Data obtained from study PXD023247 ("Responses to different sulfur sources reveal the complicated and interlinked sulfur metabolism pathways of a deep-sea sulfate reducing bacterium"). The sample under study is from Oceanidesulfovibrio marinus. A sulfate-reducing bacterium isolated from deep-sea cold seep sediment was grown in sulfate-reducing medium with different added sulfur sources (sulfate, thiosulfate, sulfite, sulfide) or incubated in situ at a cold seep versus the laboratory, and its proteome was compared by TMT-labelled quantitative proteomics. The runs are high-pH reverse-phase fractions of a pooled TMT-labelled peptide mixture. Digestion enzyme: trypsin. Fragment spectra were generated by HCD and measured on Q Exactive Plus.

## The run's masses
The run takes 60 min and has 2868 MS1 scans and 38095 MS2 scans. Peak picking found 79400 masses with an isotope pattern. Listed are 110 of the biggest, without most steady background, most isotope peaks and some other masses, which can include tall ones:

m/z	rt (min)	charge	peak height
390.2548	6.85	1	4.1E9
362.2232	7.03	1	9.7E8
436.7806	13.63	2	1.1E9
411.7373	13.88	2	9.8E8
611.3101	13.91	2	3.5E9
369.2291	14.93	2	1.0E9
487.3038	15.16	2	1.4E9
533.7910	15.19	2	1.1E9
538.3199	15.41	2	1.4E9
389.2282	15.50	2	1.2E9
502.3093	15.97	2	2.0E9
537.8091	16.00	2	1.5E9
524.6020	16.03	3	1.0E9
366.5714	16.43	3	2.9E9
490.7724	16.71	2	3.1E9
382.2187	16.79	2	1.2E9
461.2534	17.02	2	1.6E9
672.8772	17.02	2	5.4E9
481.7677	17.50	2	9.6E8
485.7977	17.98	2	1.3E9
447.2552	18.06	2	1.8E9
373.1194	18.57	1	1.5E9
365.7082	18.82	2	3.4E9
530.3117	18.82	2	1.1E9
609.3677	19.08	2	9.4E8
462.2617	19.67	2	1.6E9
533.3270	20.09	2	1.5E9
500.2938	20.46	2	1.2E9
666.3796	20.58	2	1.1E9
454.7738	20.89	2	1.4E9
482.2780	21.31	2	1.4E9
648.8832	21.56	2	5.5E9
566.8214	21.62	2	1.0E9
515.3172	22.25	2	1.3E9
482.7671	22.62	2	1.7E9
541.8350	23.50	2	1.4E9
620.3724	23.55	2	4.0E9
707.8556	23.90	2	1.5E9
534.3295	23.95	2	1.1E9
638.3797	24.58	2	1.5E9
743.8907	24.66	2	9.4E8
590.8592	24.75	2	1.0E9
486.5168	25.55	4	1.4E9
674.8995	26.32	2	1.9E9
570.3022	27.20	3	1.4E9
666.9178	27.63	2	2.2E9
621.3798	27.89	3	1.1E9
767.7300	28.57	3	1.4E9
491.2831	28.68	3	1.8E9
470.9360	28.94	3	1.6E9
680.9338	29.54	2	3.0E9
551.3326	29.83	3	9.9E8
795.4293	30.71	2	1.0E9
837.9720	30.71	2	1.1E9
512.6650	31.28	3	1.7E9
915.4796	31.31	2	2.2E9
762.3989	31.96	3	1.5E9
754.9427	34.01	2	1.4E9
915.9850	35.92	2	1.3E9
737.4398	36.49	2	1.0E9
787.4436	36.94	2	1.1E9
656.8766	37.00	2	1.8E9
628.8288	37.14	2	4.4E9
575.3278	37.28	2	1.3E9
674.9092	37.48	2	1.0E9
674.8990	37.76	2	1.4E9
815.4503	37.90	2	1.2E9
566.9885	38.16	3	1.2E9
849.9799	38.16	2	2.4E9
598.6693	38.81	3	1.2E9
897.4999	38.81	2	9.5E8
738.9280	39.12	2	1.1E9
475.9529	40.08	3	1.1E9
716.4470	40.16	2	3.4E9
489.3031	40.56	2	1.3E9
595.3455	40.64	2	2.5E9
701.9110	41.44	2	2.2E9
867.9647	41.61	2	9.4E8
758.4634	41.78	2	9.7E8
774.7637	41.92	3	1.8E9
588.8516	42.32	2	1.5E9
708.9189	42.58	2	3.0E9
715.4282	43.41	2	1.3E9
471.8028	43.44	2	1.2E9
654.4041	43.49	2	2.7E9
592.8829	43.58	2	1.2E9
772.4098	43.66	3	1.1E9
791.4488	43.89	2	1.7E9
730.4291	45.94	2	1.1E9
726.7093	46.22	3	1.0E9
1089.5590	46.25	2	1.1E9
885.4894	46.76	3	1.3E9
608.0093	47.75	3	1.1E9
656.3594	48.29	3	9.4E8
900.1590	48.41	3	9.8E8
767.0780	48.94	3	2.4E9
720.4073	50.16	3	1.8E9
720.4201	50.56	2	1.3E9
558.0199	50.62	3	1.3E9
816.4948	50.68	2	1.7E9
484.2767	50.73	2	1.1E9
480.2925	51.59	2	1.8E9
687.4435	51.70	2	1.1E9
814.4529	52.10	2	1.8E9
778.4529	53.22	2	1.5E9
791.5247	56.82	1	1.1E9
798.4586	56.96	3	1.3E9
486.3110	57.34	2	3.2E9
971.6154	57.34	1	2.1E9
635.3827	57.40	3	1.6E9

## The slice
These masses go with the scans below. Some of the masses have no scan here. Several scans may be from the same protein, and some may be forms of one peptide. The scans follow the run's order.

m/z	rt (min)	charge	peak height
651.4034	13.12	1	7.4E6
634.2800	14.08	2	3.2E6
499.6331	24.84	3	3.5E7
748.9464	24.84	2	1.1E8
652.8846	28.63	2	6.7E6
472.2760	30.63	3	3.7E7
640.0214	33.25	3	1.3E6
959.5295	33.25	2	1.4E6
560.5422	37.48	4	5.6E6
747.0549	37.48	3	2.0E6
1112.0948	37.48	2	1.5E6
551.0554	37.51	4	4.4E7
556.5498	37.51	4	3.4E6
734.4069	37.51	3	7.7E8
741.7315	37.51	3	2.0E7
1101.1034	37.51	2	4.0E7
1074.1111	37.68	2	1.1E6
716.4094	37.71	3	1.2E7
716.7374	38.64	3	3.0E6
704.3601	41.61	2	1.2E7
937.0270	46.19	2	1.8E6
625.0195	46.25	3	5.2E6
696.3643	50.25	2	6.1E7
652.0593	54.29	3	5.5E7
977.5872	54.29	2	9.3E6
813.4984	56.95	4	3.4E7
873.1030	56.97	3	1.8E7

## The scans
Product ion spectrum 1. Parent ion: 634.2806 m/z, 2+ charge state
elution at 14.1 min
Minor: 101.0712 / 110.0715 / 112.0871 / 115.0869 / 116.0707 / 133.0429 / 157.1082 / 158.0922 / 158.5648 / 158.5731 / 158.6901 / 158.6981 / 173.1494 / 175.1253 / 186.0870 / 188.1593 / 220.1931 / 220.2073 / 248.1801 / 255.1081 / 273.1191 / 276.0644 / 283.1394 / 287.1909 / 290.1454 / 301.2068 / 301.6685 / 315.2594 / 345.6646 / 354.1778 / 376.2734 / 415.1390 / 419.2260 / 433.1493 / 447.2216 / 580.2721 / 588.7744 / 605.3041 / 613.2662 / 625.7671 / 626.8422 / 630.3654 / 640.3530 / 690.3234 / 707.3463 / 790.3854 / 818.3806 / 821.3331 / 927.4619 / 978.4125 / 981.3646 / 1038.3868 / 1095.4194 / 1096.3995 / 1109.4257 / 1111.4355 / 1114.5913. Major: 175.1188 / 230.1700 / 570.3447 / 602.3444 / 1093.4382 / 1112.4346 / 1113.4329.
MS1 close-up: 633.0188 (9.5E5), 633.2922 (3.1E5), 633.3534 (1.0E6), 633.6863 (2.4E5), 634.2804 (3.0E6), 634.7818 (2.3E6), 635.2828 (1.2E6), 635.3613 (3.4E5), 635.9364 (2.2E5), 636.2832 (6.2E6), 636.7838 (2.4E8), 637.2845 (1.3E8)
Fragment matches: 175.12 is y(1), 230.17 is cleaved tag, 1093.44 is b(7), 818.38 is b(5), 447.22 is b(2), 433.15 is y(3)-NH3, 112.09 is imm R-NH3, 625.77 is parent-NH3++, 158.09 is y(1)-NH3, 690.32 is b(4), 273.12 is y(2)-NH3, 133.04 is imm C(cam), 287.19 is b(1), 605.30 is a(3), 419.23 is a(2), 790.39 is a(5), 821.33 is y(6), 290.15 is y(2), 981.36 is y(7), 186.09 is int GQ, 276.06 is int C(+57.02)D, 978.41 is b(6), 157.11 is y(1)-H2O, 101.07 is imm Q
Possible sequences:
1) (+229.16)-GC(+57.02)WGQC(+57.02)DR, probability 0.99

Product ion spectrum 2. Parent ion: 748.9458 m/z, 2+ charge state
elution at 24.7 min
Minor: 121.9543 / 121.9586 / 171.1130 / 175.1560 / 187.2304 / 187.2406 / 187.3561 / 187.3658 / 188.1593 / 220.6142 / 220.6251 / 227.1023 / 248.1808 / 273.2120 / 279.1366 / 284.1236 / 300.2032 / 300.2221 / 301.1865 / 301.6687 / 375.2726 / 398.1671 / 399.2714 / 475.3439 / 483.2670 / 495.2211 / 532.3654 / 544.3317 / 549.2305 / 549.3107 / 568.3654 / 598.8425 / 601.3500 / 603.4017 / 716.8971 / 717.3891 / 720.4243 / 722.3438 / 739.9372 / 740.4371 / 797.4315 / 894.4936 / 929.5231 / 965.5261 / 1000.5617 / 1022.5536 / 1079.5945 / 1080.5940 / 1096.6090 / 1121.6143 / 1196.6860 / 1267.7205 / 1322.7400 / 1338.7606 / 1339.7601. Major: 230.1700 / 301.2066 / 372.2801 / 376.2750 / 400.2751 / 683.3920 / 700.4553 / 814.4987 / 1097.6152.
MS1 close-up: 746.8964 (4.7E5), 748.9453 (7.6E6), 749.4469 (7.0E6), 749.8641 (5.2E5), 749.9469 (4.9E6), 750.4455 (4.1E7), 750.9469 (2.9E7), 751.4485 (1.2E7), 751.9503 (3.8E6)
Fragment matches: 400.28 is b(2), 1097.62 is y(9), 301.21 is b(1), 683.39 is b(5), 376.28 is y(1), 814.50 is y(6), 230.17 is cleaved tag, 700.46 is y(5), 372.28 is a(2), 532.37 is y(3), 797.43 is b(6), 740.44 is parent-NH3++, 549.31 is y(9)++, 273.21 is a(1), 1121.61 is b(10), 739.94 is parent-H2O++, 475.34 is y(2), 598.84 is y(10)++, 1196.69 is y(10), 603.40 is y(4), 398.17 is int PADN, 929.52 is y(7), 568.37 is b(4), 1022.55 is b(9), 1000.56 is y(8), 965.53 is b(8), 894.49 is b(7), 1080.59 is y(9)-NH3, 284.12 is int PAD, 1079.59 is y(9)-H2O, 495.22 is int PADNP
Possible sequences:
1) (+229.16)-AVPADNPAGVK(+229.16), probability 0.99

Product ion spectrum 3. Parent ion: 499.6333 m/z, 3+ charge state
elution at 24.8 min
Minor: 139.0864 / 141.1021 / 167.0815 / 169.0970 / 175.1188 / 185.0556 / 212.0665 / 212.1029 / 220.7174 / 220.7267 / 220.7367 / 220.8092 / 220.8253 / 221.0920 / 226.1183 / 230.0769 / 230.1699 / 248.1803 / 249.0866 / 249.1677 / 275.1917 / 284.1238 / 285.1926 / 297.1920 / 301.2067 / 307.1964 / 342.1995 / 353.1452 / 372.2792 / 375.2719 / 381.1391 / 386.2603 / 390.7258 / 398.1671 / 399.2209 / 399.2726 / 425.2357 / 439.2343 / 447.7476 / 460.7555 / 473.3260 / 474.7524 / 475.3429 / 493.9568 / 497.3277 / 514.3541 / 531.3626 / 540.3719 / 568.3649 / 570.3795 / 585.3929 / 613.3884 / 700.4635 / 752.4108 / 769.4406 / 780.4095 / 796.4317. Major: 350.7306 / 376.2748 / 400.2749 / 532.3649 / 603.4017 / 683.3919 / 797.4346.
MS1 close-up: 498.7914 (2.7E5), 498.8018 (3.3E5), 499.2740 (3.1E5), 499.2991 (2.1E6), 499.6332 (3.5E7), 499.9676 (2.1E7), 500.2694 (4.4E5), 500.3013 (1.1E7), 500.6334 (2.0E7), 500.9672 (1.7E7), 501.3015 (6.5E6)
Same neutral mass as scan 2, at another charge and at about the same time. Shared peaks include scan 2's b(2), b(4), b(5), b(6), y(1), y(2), y(3) and y(4).
Fragment matches: 532.36 is y(3), 400.27 is b(2), 797.43 is b(6), 376.27 is y(1), 603.40 is y(4), 683.39 is b(5), 350.73 is y(5)++, 475.34 is y(2), 568.36 is b(4), 141.10 is int PA-CO, 169.10 is int PA, 301.21 is b(1), 230.17 is cleaved tag, 230.08 is int DN, 226.12 is int PAG, 284.12 is int PAD, 372.28 is a(2), 780.41 is b(6)-NH3, 398.17 is int PADN, 493.96 is parent-NH3+++, 585.39 is y(4)-H2O, 769.44 is a(6), 514.35 is y(3)-H2O, 497.33 is b(3), 212.10 is int NP, 540.37 is a(4)
Possible sequences:
1) (+229.16)-AVPADNPAGVK(+229.16), probability 0.99

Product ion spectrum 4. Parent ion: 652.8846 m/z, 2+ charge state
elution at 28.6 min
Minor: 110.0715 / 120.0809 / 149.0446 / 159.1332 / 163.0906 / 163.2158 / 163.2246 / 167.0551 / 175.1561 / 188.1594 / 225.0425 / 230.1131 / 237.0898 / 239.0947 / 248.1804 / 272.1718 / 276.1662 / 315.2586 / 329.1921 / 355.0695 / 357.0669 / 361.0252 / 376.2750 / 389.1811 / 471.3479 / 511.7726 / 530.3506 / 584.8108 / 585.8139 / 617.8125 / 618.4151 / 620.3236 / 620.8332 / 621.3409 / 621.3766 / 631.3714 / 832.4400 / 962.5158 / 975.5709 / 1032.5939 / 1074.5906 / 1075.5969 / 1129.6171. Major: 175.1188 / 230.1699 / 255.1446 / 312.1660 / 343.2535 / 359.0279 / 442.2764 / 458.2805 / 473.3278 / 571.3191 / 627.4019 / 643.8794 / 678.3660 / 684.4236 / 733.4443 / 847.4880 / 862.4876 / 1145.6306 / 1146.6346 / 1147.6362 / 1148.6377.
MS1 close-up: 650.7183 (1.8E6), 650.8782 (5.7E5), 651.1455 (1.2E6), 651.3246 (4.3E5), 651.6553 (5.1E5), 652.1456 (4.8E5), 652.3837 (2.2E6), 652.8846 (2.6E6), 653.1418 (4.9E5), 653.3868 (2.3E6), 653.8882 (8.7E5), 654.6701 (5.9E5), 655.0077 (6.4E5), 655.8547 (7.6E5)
Fragment matches: 230.17 is cleaved tag, 458.28 is b(2), 847.49 is y(6), 627.40 is y(4), 684.42 is y(5), 678.37 is b(4), 343.25 is b(1), 473.33 is y(2), 643.88 is parent-H2O++, 376.28 is y(1), 962.52 is y(7), 621.34 is b(3), 315.26 is a(1), 832.44 is b(6), 530.35 is y(3)
Possible sequences:
1) (+229.16)-LDYGPGPK(+229.16), probability 0.99

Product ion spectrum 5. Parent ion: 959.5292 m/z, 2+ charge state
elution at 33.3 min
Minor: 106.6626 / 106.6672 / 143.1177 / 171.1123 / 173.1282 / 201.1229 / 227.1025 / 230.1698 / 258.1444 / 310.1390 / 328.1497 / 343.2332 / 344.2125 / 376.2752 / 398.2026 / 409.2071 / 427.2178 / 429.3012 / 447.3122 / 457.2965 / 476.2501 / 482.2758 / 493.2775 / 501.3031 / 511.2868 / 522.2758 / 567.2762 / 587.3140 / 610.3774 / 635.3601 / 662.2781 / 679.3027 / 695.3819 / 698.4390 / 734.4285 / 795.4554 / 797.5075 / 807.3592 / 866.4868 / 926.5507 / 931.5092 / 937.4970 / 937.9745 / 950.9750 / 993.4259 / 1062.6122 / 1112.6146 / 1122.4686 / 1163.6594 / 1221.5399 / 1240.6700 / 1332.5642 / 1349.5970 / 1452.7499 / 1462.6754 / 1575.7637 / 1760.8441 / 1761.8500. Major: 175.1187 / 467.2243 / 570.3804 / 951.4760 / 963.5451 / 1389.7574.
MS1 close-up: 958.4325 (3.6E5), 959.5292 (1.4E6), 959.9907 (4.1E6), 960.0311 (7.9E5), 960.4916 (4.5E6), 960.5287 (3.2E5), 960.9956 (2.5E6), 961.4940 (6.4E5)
Fragment matches: 963.55 is y(7), 1389.76 is y(11), 230.17 is cleaved tag, 258.14 is b(3), 376.28 is y(1), 310.14 is int TPE-H2O, 328.15 is int TPE, 1062.61 is y(8), 695.38 is y(11)++, 511.29 is b(6)-H2O, 610.38 is y(3), 201.12 is b(2), 429.30 is y(2)-H2O, 1163.66 is y(9), 427.22 is int PETV, 795.46 is y(5), 447.31 is y(2), 173.13 is a(2), 937.50 is b(10)-H2O, 866.49 is y(6)
Possible sequences:
1) SIGIGTPETVPAGQYAK(+229.16), probability 0.99

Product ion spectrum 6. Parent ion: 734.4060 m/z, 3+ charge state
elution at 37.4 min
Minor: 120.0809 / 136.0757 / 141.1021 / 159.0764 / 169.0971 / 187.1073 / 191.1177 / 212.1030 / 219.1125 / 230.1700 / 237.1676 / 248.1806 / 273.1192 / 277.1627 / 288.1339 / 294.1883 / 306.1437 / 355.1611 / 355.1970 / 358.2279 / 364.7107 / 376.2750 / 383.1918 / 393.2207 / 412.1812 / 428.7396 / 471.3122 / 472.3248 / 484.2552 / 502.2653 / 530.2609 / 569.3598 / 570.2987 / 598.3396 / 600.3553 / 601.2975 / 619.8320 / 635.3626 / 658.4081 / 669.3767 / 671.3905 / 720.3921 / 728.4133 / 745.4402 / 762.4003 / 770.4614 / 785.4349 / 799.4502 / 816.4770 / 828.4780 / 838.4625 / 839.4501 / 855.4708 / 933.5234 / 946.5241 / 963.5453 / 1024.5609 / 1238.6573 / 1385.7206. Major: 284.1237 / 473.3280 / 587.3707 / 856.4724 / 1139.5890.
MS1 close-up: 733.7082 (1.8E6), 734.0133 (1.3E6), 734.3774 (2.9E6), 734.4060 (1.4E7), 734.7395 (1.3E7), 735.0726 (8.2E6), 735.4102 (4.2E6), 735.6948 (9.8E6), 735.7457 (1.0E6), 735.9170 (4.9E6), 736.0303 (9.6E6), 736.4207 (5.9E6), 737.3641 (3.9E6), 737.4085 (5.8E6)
Fragment matches: 473.33 is y(2), 856.47 is b(6), 284.12 is int PAD, 587.37 is y(3), 1139.59 is b(9), 745.44 is y(5), 376.28 is y(1), 120.08 is imm F, 383.19 is int PADV, 658.41 is y(4), 816.48 is y(6), 785.43 is b(5), 1238.66 is b(10), 728.41 is b(4), 230.17 is cleaved tag, 600.36 is b(3), 963.55 is y(7), 828.48 is a(6), 237.17 is y(2)++, 288.13 is int FAS-H2O, 169.10 is int AP, 471.31 is b(2), 358.23 is b(1), 159.08 is int AS, 530.26 is int PADVF, 219.11 is int FA, 1024.56 is b(8), 569.36 is y(3)-H2O, 364.71 is y(5)-NH3++, 838.46 is b(6)-H2O, 839.45 is b(6)-NH3, 799.45 is y(6)-NH3, 355.16 is int APAD, 294.19 is y(3)++, 601.30 is int PADVFA, 273.12 is int SAN, 191.12 is int FA-CO, 141.10 is int AP-CO, 1385.72 is b(11), 306.14 is int FAS, 946.52 is y(7)-NH3, 212.10 is int NP
Possible sequences:
1) (+229.16)-QIEQGAPADVFASANPK(+229.16), probability 0.99

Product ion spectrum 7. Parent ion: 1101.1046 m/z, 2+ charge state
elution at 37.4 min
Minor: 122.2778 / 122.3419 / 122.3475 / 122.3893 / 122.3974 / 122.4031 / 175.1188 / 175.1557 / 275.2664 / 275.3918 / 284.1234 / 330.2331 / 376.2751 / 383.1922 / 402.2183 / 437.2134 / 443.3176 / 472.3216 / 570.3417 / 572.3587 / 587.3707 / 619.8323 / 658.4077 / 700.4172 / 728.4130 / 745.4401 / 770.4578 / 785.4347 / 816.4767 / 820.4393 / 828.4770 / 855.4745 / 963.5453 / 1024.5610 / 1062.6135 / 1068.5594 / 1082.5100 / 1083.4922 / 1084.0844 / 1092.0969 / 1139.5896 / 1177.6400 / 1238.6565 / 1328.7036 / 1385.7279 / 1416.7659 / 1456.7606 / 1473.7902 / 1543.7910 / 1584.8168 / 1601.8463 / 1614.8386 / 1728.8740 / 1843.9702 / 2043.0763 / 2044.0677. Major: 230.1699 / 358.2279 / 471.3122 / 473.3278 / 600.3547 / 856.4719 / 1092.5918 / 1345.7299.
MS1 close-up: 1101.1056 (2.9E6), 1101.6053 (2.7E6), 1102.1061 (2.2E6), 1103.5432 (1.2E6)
Same neutral mass as scan 6, in a different charge state and at about the same time. Shared peaks include scan 6's b(11), y(1), y(2), y(3), y(4), y(5), y(6) and y(7).
Fragment matches: 473.33 is y(2), 856.47 is b(6), 358.23 is b(1), 1092.59 is parent-NH3++, 230.17 is cleaved tag, 1345.73 is y(11), 600.35 is b(3), 471.31 is b(2), 587.37 is y(3), 1139.59 is b(9), 728.41 is b(4), 785.43 is b(5), 1728.87 is b(15), 1062.61 is y(8), 745.44 is y(5), 1092.10 is parent-H2O++, 828.48 is a(6), 963.55 is y(7), 376.28 is y(1), 658.41 is y(4), 816.48 is y(6), 1473.79 is y(13), 1238.66 is b(10), 1456.76 is b(12), 330.23 is a(1), 1385.73 is b(11), 1024.56 is b(8), 284.12 is int PAD, 1416.77 is y(12), 443.32 is a(2), 1614.84 is b(14), 1177.64 is y(9), 1601.85 is y(14), 700.42 is a(4), 572.36 is a(3), 1843.97 is y(16), 1543.79 is b(13), 383.19 is int PADV, 1328.70 is y(11)-NH3, 1584.82 is y(14)-NH3, 570.34 is y(3)-NH3
Possible sequences:
1) (+229.16)-QIEQGAPADVFASANPK(+229.16), probability 0.99

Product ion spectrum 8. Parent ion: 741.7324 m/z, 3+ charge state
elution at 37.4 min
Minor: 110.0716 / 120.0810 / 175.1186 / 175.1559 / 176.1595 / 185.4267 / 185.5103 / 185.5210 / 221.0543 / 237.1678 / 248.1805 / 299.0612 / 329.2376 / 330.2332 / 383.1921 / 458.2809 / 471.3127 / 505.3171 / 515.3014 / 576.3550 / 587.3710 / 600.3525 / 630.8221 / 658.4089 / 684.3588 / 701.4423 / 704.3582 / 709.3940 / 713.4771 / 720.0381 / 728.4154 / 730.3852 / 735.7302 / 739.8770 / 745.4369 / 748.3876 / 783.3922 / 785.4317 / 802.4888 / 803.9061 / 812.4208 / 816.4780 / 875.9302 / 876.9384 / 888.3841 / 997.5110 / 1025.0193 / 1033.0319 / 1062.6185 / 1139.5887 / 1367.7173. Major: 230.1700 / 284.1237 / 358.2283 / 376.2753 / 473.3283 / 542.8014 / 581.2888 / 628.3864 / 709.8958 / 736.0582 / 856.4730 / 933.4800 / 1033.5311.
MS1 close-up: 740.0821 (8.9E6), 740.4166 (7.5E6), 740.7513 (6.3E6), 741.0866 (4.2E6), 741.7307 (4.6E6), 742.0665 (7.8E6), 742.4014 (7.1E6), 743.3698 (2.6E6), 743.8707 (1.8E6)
Compared with scan 6, this peptide measures about 21.98 Da heavier. Recurring here: that scan's b(6), y(1), y(2), y(2)++, y(3), y(4), y(5) and y(6).
Fragment matches: 473.33 is y(2), 230.17 is cleaved tag, 736.06 is parent-NH3+++, 358.23 is b(1), 376.28 is y(1), 856.47 is b(6), 933.48 is y(16)++, 684.36 is y(11)++, 876.94 is y(15)++, 587.37 is y(3), 600.35 is b(3), 471.31 is b(2), 735.73 is parent-H2O+++, 812.42 is y(14)++, 739.88 is y(13)-NH3++, 745.44 is y(5), 748.39 is y(13)++, 120.08 is imm F, 1062.62 is y(8), 785.43 is b(5), 658.41 is y(4), 330.23 is a(1), 728.42 is b(4), 237.17 is y(2)++, 816.48 is y(6), 803.91 is y(14)-NH3++, 1367.72 is y(11)
Possible sequences:
1) (+229.16)-QIEQGAPADVFASANPK(+229.16) plus a sodium ion in place of a proton (+21.982 Da), site not determined, probability 0.90

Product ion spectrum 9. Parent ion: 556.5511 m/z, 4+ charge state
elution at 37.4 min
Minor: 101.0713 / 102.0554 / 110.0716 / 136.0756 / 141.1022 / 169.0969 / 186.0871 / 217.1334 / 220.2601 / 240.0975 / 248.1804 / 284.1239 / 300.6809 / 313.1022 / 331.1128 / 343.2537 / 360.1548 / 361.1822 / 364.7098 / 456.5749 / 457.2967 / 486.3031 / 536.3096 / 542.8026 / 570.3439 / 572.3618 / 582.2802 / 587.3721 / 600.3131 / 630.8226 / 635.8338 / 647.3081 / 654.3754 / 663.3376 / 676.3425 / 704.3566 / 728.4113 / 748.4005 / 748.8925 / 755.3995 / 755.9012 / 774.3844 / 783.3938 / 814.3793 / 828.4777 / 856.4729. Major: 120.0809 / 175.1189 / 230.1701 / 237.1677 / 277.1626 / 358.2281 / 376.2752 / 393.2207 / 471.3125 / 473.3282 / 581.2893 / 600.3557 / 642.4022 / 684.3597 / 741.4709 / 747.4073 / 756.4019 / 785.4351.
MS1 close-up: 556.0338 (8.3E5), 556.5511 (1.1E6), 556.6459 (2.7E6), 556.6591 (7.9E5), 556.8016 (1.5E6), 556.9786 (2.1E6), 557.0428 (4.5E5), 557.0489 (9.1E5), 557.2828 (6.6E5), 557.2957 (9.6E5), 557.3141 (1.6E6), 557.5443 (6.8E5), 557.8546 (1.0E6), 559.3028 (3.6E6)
Same neutral mass as scan 8, in a different charge state and at about the same time. Shared peaks include scan 8's b(4), b(5), b(6), y(1), y(2), y(2)++, y(3) and y(11)++.
Fragment matches: 473.33 is y(2), 684.36 is y(11)++, 600.36 is b(3), 376.28 is y(1), 471.31 is b(2), 120.08 is imm F, 785.44 is b(5), 230.17 is cleaved tag, 237.17 is y(2)++, 358.23 is b(1), 856.47 is b(6), 102.06 is imm E, 101.07 is imm Q, 364.71 is y(5)-NH3++, 570.34 is y(3)-NH3, 635.83 is y(10)++, 186.09 is int QG, 141.10 is int AP-CO, 600.31 is y(9)++, 587.37 is y(3), 572.36 is a(3), 728.41 is b(4), 169.10 is int AP, 828.48 is a(6)
Possible sequences:
1) (+229.16)-QIEQGAPADVFASANPK(+229.16), carrying a sodium ion in place of a proton (+21.982 Da) at an undetermined site, probability 0.90

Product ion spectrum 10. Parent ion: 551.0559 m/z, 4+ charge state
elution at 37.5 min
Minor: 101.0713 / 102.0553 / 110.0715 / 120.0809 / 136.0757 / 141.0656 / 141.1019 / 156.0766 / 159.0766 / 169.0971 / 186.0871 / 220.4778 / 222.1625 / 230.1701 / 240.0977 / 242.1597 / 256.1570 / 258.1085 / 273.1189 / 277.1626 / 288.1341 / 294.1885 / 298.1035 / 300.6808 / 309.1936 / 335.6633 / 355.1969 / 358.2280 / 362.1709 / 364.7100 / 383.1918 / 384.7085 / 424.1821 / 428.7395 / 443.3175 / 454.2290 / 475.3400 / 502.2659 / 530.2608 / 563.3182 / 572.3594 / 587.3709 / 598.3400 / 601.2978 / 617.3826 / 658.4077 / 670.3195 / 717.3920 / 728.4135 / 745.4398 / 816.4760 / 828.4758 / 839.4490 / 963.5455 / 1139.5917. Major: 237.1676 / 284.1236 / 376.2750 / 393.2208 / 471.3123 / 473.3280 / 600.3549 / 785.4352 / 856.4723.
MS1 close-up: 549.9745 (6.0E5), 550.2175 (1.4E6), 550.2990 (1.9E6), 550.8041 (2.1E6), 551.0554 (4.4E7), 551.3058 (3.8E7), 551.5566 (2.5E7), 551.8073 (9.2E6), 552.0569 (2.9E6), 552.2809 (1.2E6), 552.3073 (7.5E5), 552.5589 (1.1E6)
Same neutral mass as scan 7, at another charge and at about the same time. The peaks in common include scan 7's b(9), y(1), y(2), y(3), y(4), y(5), y(6) and y(7).
Fragment matches: 473.33 is y(2), 284.12 is int PAD, 785.44 is b(5), 237.17 is y(2)++, 471.31 is b(2), 856.47 is b(6), 600.35 is b(3), 376.28 is y(1), 587.37 is y(3), 383.19 is int PADV, 120.08 is imm F, 358.23 is b(1), 745.44 is y(5), 364.71 is y(5)-NH3++, 816.48 is y(6), 186.09 is int QG, 230.17 is cleaved tag, 101.07 is imm Q, 963.55 is y(7), 102.06 is imm E, 728.41 is b(4), 169.10 is int AP, 530.26 is int PADVF, 240.10 is int EQ-H2O, 658.41 is y(4), 828.48 is a(6), 601.30 is int PADVFA, 141.10 is int AP-CO, 572.36 is a(3), 1139.59 is b(9), 159.08 is int AS, 443.32 is a(2), 141.07 is int AS-H2O, 258.11 is int EQ, 273.12 is int SAN, 294.19 is y(3)++, 362.17 is int DVF, 839.45 is b(6)-NH3
Possible sequences:
1) (+229.16)-QIEQGAPADVFASANPK(+229.16), probability 0.99

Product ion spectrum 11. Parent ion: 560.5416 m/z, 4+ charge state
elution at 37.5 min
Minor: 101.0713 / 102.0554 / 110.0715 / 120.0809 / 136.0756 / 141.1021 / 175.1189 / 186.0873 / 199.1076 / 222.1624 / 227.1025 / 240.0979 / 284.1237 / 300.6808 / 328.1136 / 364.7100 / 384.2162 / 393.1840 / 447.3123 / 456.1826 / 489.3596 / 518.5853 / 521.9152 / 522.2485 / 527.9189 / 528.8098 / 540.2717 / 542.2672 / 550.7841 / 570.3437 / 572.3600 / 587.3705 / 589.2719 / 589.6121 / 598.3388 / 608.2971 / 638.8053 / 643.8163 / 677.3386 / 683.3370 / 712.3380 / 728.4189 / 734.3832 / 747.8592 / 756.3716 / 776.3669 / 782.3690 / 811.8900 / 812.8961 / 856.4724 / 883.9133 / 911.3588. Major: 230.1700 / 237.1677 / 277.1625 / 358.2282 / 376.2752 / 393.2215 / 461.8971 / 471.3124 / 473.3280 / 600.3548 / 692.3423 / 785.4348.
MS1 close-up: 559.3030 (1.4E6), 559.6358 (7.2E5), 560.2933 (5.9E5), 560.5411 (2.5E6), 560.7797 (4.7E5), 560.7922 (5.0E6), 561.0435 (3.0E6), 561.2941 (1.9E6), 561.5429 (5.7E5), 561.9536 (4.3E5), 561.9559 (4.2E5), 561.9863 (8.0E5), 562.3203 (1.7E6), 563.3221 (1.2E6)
Compared with scan 6, this peptide measures about 37.94 Da heavier. Shared peaks include that scan's b(3), b(4), b(5), b(6), y(1), y(2), y(2)++ and y(3).
Fragment matches: 473.33 is y(2), 692.34 is y(11)++, 376.28 is y(1), 237.17 is y(2)++, 471.31 is b(2), 600.35 is b(3), 785.43 is b(5), 230.17 is cleaved tag, 358.23 is b(1), 756.37 is y(13)++, 120.08 is imm F, 101.07 is imm Q, 102.06 is imm E, 364.71 is y(5)-NH3++, 856.47 is b(6), 683.34 is y(11)-H2O++, 728.42 is b(4), 643.82 is y(10)++, 608.30 is y(9)++, 747.86 is y(13)-NH3++, 587.37 is y(3), 186.09 is int QG, 570.34 is y(3)-NH3, 811.89 is y(14)-NH3++, 572.36 is a(3)
Possible sequences:
1) (+229.16)-QIEQGAPADVFASANPK(+229.16) with a calcium ion in place of two protons (+37.947 Da) (unlocalised), probability 0.90

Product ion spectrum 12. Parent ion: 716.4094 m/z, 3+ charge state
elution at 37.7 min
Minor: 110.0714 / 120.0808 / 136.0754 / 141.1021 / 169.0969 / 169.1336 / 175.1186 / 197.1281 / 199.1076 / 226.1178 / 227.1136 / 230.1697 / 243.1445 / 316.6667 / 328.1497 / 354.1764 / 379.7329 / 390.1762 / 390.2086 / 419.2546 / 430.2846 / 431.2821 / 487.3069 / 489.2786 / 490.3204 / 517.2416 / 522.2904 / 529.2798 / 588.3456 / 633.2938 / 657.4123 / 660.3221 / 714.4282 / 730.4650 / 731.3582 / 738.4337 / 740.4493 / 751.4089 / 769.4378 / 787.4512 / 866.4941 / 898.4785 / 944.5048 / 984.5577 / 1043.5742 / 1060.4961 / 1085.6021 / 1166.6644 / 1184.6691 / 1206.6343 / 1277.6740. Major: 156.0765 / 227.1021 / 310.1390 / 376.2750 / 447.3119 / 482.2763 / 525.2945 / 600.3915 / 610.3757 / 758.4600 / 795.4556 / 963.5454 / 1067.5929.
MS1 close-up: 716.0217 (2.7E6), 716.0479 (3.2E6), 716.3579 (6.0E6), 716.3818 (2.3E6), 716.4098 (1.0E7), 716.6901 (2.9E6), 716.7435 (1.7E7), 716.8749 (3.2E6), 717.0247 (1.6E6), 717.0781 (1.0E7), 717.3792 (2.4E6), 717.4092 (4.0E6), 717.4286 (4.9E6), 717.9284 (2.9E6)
Against scan 5, this peptide measures about 229.16 Da heavier. Shared peaks include that scan's y(1), y(2), y(3), y(5), y(6) and y(7). Moved by the same mass: scan 5's b(2) to 430.28, b(3) to 487.31.
Fragment matches: 758.46 is b(6), 963.55 is y(7), 310.14 is int TPE-H2O, 482.28 is y(7)++, 447.31 is y(2), 610.38 is y(3), 376.28 is y(1), 795.46 is y(5), 1067.59 is b(9)-H2O, 227.10 is int PE, 600.39 is b(4), 169.10 is int PA, 354.18 is int PAGQ, 328.15 is int TPE, 1085.60 is b(9), 657.41 is b(5), 230.17 is cleaved tag, 1184.67 is b(10), 141.10 is int PA-CO, 136.08 is imm Y, 866.49 is y(6), 226.12 is int PAG, 740.45 is b(6)-H2O, 169.13 is int VP-CO, 984.56 is b(8), 738.43 is y(4), 730.47 is a(6), 487.31 is b(3), 1166.66 is b(10)-H2O, 197.13 is int VP, 199.11 is int TP, 430.28 is b(2), 517.24 is int PAGQY
Possible sequences:
1) (+229.16)-SIGIGTPETVPAGQYAK(+229.16), probability 0.99

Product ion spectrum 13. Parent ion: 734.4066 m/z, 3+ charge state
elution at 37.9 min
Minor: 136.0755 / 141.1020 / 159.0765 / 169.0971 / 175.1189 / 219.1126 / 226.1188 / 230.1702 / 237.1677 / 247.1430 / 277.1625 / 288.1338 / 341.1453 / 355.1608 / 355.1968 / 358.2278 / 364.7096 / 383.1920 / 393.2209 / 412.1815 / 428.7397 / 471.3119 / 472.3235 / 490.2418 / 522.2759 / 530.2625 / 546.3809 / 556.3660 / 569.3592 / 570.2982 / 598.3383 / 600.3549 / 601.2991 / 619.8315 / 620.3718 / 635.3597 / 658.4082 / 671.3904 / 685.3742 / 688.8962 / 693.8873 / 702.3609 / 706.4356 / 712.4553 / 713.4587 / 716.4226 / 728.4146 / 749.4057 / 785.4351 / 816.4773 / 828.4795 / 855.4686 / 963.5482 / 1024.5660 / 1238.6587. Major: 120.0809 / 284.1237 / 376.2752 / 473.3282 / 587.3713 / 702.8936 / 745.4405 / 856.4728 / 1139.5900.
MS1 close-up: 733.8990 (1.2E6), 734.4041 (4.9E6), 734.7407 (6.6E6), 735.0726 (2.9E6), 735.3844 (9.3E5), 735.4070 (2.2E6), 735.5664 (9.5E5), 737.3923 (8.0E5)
The same precursor as scan 6. The peaks in common include that scan's y(1), y(2), y(2)++, y(3), y(4), y(5), y(6) and y(7).
Fragment matches: 473.33 is y(2), 856.47 is b(6), 284.12 is int PAD, 376.28 is y(1), 587.37 is y(3), 1139.59 is b(9), 120.08 is imm F, 745.44 is y(5), 383.19 is int PADV, 230.17 is cleaved tag, 785.44 is b(5), 658.41 is y(4), 816.48 is y(6), 1238.66 is b(10), 600.35 is b(3), 963.55 is y(7), 728.41 is b(4), 226.12 is int GAP, 237.17 is y(2)++, 169.10 is int AP, 471.31 is b(2), 828.48 is a(6), 358.23 is b(1), 159.08 is int AS, 355.16 is int APAD, 1024.57 is b(8), 219.11 is int FA, 569.36 is y(3)-H2O, 530.26 is int PADVF, 247.14 is int VF, 141.10 is int AP-CO, 364.71 is y(5)-NH3++, 601.30 is int PADVFA
Possible sequences:
1) (+229.16)-QIEQGAPADVFASANPK(+229.16), probability 0.99

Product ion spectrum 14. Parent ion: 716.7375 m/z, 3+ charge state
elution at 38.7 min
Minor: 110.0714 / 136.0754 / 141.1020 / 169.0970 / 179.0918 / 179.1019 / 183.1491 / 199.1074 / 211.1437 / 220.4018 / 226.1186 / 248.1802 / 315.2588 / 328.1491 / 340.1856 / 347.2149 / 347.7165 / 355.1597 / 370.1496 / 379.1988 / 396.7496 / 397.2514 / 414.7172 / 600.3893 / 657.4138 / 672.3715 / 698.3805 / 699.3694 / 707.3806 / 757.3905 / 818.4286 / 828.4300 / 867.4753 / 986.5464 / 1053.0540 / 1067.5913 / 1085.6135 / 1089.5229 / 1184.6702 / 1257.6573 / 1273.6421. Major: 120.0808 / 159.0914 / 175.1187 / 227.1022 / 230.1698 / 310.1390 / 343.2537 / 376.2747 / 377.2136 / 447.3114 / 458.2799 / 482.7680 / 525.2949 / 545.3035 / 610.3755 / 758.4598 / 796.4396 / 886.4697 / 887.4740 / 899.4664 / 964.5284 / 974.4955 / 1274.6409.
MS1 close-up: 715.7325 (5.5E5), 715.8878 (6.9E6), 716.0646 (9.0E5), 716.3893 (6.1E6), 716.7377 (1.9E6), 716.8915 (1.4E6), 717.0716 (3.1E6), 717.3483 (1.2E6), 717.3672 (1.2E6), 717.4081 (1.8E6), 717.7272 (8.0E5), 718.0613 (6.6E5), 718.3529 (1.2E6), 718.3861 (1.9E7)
Against scan 12, the neutral mass is about 0.98 Da heavier. Recurring here: that scan's b(4), b(5), b(6), b(10), y(1), y(2) and y(3). Moved by the same mass, divided by the ion's charge: that scan's y(5) to 796.44, y(6) to 867.48, y(7) to 964.53, y(7)++ to 482.77.
Fragment matches: 758.46 is b(6), 964.53 is y(7), 310.14 is int TPE-H2O, 230.17 is cleaved tag, 376.27 is y(1), 482.77 is y(7)++, 447.31 is y(2), 610.38 is y(3), 796.44 is y(5), 328.15 is int TPE, 355.16 is int PAGQ(+0.98), 1067.59 is b(9)-H2O, 600.39 is b(4), 657.41 is b(5), 136.08 is imm Y, 1184.67 is b(10), 867.48 is y(6), 226.12 is int PAG
Possible sequences:
1) (+229.16)-SIGIGTPETVPAGQ(+0.98)YAK(+229.16), probability 0.95

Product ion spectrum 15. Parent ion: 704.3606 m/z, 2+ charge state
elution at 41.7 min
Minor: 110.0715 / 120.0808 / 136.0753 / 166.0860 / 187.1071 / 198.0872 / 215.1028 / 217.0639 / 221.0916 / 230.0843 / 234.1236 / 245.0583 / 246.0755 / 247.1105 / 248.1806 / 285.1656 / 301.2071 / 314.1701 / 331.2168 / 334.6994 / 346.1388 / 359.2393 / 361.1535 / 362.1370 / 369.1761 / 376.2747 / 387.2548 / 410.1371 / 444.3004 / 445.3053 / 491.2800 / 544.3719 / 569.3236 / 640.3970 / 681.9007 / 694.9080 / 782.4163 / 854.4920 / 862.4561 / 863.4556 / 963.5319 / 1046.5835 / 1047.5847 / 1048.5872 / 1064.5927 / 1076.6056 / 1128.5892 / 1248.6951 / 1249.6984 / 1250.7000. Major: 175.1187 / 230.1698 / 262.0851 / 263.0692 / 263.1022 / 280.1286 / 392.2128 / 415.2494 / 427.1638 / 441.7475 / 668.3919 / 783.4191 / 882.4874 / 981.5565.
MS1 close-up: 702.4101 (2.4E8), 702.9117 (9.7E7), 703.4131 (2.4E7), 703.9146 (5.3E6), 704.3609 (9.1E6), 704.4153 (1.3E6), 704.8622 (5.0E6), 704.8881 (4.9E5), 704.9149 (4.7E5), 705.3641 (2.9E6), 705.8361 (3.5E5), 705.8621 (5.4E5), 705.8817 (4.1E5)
Fragment matches: 783.42 is b(6), 882.49 is b(7), 415.25 is b(2), 981.56 is b(8), 668.39 is b(5), 262.09 is int M(+15.99)N, 230.17 is cleaved tag, 427.16 is y(3), 263.10 is y(2)-NH3, 280.13 is y(2), 247.11 is int VM(+15.99), 120.08 is imm F, 166.09 is y(1), 410.14 is y(3)-NH3, 569.32 is b(4), 369.18 is int PGVD, 301.21 is b(1), 640.40 is a(5), 215.10 is int VD, 361.15 is int VM(+15.99)N, 187.11 is int VD-CO, 1064.59 is b(9)-CH4SO, 854.49 is a(7), 1128.59 is b(9), 314.17 is int VDV, 387.25 is a(2)
Possible sequences:
1) (+229.16)-ANPGVDVVM(+15.99)NF, probability 0.99

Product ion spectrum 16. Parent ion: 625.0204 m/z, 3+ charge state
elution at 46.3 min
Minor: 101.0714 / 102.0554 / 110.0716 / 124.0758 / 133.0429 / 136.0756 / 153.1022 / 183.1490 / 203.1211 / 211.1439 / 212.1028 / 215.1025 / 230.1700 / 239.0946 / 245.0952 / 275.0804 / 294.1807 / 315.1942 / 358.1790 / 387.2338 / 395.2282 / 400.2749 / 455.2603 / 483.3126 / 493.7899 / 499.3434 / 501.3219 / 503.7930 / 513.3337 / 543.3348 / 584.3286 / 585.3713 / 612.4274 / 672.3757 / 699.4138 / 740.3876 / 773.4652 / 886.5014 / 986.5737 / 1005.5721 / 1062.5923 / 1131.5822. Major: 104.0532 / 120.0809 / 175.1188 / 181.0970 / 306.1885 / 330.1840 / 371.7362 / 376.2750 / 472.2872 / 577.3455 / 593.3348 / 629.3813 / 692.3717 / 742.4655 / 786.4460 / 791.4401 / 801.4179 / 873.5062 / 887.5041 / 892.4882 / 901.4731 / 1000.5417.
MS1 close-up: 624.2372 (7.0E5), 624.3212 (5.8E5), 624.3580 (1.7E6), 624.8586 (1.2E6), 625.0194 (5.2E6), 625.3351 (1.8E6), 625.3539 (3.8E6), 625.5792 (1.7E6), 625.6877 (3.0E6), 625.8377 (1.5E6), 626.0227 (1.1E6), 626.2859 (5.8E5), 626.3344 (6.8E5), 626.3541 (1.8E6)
Fragment matches: 629.38 is b(4), 742.47 is b(5), 472.29 is y(4), 104.05 is imm M, 901.47 is y(8), 786.45 is y(7), 175.12 is y(1), 1000.54 is y(9), 873.51 is b(6), 699.41 is y(6), 230.17 is cleaved tag, 400.27 is b(2), 585.37 is y(5), 183.15 is int LP-CO, 1131.58 is y(10), 501.32 is b(3), 483.31 is b(3)-H2O, 455.26 is y(4)-NH3, 211.14 is int LP, 101.07 is imm Q, 215.10 is int VD
Possible sequences:
1) (+229.16)-AVTQLMVDSNLPISR, probability 0.99

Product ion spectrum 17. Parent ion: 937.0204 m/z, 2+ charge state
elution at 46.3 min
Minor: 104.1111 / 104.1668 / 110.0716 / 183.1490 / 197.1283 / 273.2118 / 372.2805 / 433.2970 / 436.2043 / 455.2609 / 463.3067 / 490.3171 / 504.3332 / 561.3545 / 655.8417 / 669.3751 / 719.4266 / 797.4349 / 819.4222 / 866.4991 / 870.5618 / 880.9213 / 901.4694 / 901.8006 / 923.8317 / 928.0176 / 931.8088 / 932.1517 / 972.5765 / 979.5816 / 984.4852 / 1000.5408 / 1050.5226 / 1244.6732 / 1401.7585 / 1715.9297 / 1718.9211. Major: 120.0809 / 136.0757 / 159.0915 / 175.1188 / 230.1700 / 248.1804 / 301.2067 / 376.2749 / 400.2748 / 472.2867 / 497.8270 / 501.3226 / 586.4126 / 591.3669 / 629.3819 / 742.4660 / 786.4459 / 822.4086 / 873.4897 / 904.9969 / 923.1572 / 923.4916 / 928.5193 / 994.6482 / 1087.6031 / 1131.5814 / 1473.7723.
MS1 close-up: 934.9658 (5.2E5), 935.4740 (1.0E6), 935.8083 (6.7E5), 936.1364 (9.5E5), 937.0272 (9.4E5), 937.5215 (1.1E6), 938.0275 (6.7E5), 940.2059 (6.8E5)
The same neutral mass as scan 16, in a different charge state and at about the same time. Shared peaks include that scan's b(4), b(5), y(1), y(4), y(7), y(8), y(9) and y(10).
Fragment matches: 230.17 is cleaved tag, 786.45 is y(7), 400.27 is b(2), 301.21 is b(1), 175.12 is y(1), 629.38 is b(4), 1087.60 is b(8), 742.47 is b(5), 472.29 is y(4), 1473.77 is y(13), 501.32 is b(3), 928.52 is parent-H2O++ iso1, 1131.58 is y(10), 273.21 is a(1), 455.26 is y(4)-NH3, 901.47 is y(8), 1401.76 is b(11), 372.28 is a(2), 928.02 is parent-H2O++, 1000.54 is y(9), 1244.67 is y(11), 972.58 is b(7)
Possible sequences:
1) (+229.16)-AVTQLMVDSNLPISR, probability 0.90

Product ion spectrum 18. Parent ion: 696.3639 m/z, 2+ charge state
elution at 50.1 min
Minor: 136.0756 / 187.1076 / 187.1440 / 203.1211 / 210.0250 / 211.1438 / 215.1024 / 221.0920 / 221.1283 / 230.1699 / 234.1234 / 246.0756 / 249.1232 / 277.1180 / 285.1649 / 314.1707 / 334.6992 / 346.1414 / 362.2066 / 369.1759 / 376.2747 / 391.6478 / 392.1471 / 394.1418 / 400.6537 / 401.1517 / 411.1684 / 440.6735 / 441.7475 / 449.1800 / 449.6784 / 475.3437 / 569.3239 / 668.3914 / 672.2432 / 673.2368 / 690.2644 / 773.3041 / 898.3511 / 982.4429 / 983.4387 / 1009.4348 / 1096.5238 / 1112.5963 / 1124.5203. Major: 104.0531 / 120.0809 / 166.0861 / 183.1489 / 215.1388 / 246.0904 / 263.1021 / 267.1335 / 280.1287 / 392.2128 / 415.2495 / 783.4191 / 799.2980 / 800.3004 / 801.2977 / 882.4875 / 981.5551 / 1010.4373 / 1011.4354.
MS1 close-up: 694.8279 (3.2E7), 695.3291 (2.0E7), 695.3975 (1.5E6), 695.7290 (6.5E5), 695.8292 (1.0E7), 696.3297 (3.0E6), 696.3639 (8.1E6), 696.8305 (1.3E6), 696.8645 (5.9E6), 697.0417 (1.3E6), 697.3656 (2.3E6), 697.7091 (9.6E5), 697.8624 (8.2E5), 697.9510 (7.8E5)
Relative to scan 15, this peptide measures about 15.99 Da lighter. Recurring here: scan 15's b(2), b(4), b(5), b(6), b(7), b(8), y(1) and y(2). Moved by the same mass: scan 15's b(9) to 1112.60, y(3) to 411.17.
Fragment matches: 783.42 is b(6), 882.49 is b(7), 166.09 is y(1), 415.25 is b(2), 120.08 is imm F, 981.56 is b(8), 280.13 is y(2), 104.05 is imm M, 263.10 is y(2)-NH3, 569.32 is b(4), 369.18 is int PGVD, 668.39 is b(5), 230.17 is cleaved tag, 1112.60 is b(9), 394.14 is y(3)-NH3, 411.17 is y(3), 314.17 is int VDV
Possible sequences:
1) (+229.16)-ANPGVDVVMNF, probability 0.99

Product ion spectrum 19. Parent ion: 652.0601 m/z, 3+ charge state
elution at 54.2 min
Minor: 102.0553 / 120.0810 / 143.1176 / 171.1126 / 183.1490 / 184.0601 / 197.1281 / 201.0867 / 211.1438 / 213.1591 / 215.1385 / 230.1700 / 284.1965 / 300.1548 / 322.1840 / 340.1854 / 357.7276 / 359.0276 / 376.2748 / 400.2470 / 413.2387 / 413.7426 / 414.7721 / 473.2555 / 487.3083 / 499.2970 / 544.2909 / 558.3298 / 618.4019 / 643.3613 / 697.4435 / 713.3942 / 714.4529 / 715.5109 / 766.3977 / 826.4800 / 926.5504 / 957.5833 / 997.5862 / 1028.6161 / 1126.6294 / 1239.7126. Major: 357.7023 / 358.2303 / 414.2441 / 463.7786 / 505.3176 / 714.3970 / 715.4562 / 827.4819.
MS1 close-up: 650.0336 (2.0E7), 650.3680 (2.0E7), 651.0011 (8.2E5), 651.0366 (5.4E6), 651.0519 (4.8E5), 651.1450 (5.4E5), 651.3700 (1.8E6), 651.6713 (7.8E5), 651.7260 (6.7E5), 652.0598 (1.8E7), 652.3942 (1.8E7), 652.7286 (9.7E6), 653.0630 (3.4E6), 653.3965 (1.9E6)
Fragment matches: 715.46 is y(4), 714.40 is b(6), 827.48 is b(7), 358.23 is b(2), 505.32 is y(2), 376.27 is y(1), 183.15 is int IP-CO, 201.09 is int AE, 1126.63 is b(10), 643.36 is b(5), 618.40 is y(3), 230.17 is cleaved tag, 300.15 is int VAE, 926.55 is b(8), 171.11 is int AV, 211.14 is int IP, 473.26 is b(3), 997.59 is b(9), 544.29 is b(4), 957.58 is y(6), 1028.62 is y(7), 143.12 is int AV-CO, 284.20 is int VAI, 340.19 is int EIP, 102.06 is imm E, 213.16 is int IV, 487.31 is y(2)-H2O, 414.77 is y(5)++, 1239.71 is b(11), 697.44 is y(4)-H2O, 413.24 is int IVAE
Possible sequences:
1) (+229.16)-AGDAVAIVAEIPLEK(+229.16), probability 0.99

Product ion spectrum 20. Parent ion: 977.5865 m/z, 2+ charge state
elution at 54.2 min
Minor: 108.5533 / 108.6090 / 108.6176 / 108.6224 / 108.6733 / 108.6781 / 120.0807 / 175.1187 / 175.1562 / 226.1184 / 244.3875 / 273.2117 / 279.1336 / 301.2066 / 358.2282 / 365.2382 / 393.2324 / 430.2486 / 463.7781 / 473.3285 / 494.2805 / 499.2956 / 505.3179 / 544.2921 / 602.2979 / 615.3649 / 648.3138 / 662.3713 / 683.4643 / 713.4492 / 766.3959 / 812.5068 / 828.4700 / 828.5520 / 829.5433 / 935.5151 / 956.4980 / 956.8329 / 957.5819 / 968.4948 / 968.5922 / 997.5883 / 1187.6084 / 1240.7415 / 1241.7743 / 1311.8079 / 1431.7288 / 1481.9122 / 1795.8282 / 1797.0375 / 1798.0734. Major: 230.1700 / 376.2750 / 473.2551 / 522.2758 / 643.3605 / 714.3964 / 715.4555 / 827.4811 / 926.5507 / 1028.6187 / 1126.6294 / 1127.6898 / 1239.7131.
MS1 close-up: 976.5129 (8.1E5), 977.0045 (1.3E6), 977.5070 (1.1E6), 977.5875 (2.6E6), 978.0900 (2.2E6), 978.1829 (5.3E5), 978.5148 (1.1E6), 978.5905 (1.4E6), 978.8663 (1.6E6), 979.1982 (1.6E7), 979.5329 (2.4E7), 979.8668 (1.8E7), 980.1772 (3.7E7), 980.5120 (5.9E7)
Same neutral mass as scan 19, in a different charge state and at about the same time. Shared peaks include that scan's b(9), b(10), b(11), y(1), y(2), y(4), y(6) and y(7).
Fragment matches: 715.46 is y(4), 473.26 is b(3), 230.17 is cleaved tag, 376.28 is y(1), 827.48 is b(7), 714.40 is b(6), 643.36 is b(5), 1239.71 is b(11), 926.55 is b(8), 1126.63 is b(10), 1028.62 is y(7), 1127.69 is y(8), 544.29 is b(4), 1311.81 is y(10), 1481.91 is y(12), 997.59 is b(9), 301.21 is b(1), 505.32 is y(2), 957.58 is y(6), 615.36 is a(5), 273.21 is a(1), 358.23 is b(2)
Possible sequences:
1) (+229.16)-AGDAVAIVAEIPLEK(+229.16), probability 0.99

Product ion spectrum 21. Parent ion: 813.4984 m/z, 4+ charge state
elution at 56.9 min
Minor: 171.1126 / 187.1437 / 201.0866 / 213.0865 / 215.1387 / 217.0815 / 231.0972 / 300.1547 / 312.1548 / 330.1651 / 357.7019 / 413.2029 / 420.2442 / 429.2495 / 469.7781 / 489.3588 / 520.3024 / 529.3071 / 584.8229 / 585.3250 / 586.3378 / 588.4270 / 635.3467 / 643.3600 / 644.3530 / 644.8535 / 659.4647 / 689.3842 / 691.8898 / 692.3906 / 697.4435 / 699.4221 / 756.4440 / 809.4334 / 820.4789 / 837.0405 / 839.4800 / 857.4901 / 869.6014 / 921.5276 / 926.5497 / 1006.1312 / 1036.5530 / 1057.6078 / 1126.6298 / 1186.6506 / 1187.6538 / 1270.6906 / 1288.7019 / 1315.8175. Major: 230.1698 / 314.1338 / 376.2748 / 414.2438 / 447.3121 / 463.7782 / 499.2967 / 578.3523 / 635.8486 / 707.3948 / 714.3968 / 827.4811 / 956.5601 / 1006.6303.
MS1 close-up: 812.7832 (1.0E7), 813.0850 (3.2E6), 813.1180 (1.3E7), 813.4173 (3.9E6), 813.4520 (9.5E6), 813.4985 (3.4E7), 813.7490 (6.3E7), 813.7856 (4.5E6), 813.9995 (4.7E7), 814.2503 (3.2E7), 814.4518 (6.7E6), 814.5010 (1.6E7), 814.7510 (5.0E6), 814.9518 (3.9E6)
Against scan 19, this peptide measures about 1296.81 Da heavier. Shared peaks include scan 19's b(5), b(6), b(7), b(8), b(10) and y(1).
Fragment matches: 376.27 is y(1), 1006.63 is y(14)++, 714.40 is b(6), 827.48 is b(7), 230.17 is cleaved tag, 489.36 is y(2), 1126.63 is b(10), 659.46 is y(4), 869.60 is y(6), 697.44 is int PLEK(+229.16), 926.55 is b(8), 300.15 is int VAE, 588.43 is y(3), 643.36 is b(5), 1315.82 is y(10), 837.04 is y(11)++
Possible sequences:
1) (+229.16)-AGDAVAIVAEIPLEK(+229.16)PVSYPIAVLK(+229.16), probability 0.99

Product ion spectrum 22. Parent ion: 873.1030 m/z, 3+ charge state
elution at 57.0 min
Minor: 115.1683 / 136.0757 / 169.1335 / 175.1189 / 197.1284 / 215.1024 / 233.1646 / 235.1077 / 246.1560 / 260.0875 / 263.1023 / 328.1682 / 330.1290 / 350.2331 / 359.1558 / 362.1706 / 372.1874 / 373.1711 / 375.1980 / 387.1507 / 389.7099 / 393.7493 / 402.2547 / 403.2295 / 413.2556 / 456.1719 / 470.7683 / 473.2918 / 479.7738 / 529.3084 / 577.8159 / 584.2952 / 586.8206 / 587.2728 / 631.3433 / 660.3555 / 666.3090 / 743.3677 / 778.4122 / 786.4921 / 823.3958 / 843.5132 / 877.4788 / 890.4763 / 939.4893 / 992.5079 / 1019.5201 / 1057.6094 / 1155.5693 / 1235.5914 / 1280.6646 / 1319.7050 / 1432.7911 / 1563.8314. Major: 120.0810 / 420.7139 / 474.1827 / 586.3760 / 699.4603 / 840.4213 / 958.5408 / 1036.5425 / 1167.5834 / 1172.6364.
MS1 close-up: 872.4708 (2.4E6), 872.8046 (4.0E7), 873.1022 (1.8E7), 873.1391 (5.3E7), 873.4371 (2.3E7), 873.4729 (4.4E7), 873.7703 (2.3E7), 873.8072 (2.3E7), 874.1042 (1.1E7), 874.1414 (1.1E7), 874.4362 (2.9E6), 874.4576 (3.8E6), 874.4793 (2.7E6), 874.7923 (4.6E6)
Fragment matches: 120.08 is imm F, 175.12 is y(1), 136.08 is imm Y, 992.51 is b(7), 778.41 is b(5), 631.34 is b(4), 246.16 is y(2), 890.48 is y(8), 1019.52 is y(9), 1235.59 is y(11), 877.48 is b(6), 1155.57 is b(8), 375.20 is y(3)
Possible sequences:
1) (+229.16)-MAQAFVDYVQSEEGMTLLEAR, probability 0.99
Looks chimeric with: (+229.16)-TAALLSGDVDFIM(+15.99)PVPPQDLDR (3+), giving 402.25 is b(2), 403.23 is y(3), 473.29 is b(3), 586.38 is b(4), 699.46 is b(5), 743.37 is y(6), 786.49 is b(6), 840.42 is y(7), 843.51 is b(7), 939.49 is y(8), 958.54 is b(8), 1036.54 is y(9), 1057.61 is b(9), 1172.64 is b(10), 1319.71 is b(11), 1432.79 is b(12)

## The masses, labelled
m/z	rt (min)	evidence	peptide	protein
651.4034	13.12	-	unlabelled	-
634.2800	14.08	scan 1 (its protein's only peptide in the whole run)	(+229.16)-GC(+57.02)WGQC(+57.02)DR	Uncharacterized protein (A0A6P1ZLH9) (rests on one peptide)
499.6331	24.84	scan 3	(+229.16)-AVPADNPAGVK(+229.16)	modA
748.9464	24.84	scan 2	(+229.16)-AVPADNPAGVK(+229.16)	modA
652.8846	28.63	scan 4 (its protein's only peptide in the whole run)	(+229.16)-LDYGPGPK(+229.16)	Ubiquinone/menaquinone biosynthesis methyltransferase UbiE (A0A6P1ZI27) (rests on one peptide)
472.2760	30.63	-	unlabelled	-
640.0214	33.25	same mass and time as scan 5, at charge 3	SIGIGTPETVPAGQYAK(+229.16)	modA
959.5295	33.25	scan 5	SIGIGTPETVPAGQYAK(+229.16)	modA
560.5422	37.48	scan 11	(+229.16)-QIEQGAPADVFASANPK(+229.16) and a calcium ion in place of two protons (+37.947 Da), position not fixed by the fragments	modA
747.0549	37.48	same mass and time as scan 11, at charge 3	(+229.16)-QIEQGAPADVFASANPK(+229.16) with a calcium ion in place of two protons (+37.947 Da); the site is not settled	modA
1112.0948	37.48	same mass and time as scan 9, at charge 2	(+229.16)-QIEQGAPADVFASANPK(+229.16) with a sodium ion in place of a proton (+21.982 Da) (unlocalised)	modA
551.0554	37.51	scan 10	(+229.16)-QIEQGAPADVFASANPK(+229.16)	modA
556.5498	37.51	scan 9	(+229.16)-QIEQGAPADVFASANPK(+229.16) with a sodium ion in place of a proton (+21.982 Da); the site is not settled	modA
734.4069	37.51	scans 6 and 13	(+229.16)-QIEQGAPADVFASANPK(+229.16)	modA
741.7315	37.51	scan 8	(+229.16)-QIEQGAPADVFASANPK(+229.16), carrying a sodium ion in place of a proton (+21.982 Da) at an undetermined site	modA
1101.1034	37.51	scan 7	(+229.16)-QIEQGAPADVFASANPK(+229.16)	modA
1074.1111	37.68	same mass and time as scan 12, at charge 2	(+229.16)-SIGIGTPETVPAGQYAK(+229.16)	modA
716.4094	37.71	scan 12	(+229.16)-SIGIGTPETVPAGQYAK(+229.16)	modA
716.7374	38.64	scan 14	(+229.16)-SIGIGTPETVPAGQ(+0.98)YAK(+229.16)	modA
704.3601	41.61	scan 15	(+229.16)-ANPGVDVVM(+15.99)NF	modA
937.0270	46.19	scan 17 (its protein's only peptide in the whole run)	(+229.16)-AVTQLMVDSNLPISR	AraC family transcriptional regulator (A0A6P1ZET1) (rests on one peptide)
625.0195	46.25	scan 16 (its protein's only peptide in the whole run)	(+229.16)-AVTQLMVDSNLPISR	AraC family transcriptional regulator (A0A6P1ZET1) (rests on one peptide)
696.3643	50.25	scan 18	(+229.16)-ANPGVDVVMNF	modA
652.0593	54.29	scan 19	(+229.16)-AGDAVAIVAEIPLEK(+229.16)	modA
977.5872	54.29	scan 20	(+229.16)-AGDAVAIVAEIPLEK(+229.16)	modA
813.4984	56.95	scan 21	(+229.16)-AGDAVAIVAEIPLEK(+229.16)PVSYPIAVLK(+229.16)	modA
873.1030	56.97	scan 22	(+229.16)-MAQAFVDYVQSEEGMTLLEAR	modA

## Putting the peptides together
- Scans 2, 3, 5, 6, 7, 8, 9, 10, 11, 12, 13, 14, 15, 18, 19, 20, 21 and 22: 7 peptides of Molybdate ABC transporter substrate-binding protein (modA, A0A6P1ZHP4). These scans cover residues 51-61, 70-86, 113-123, 135-151, 198-222 and 229-249 of its 254 residues.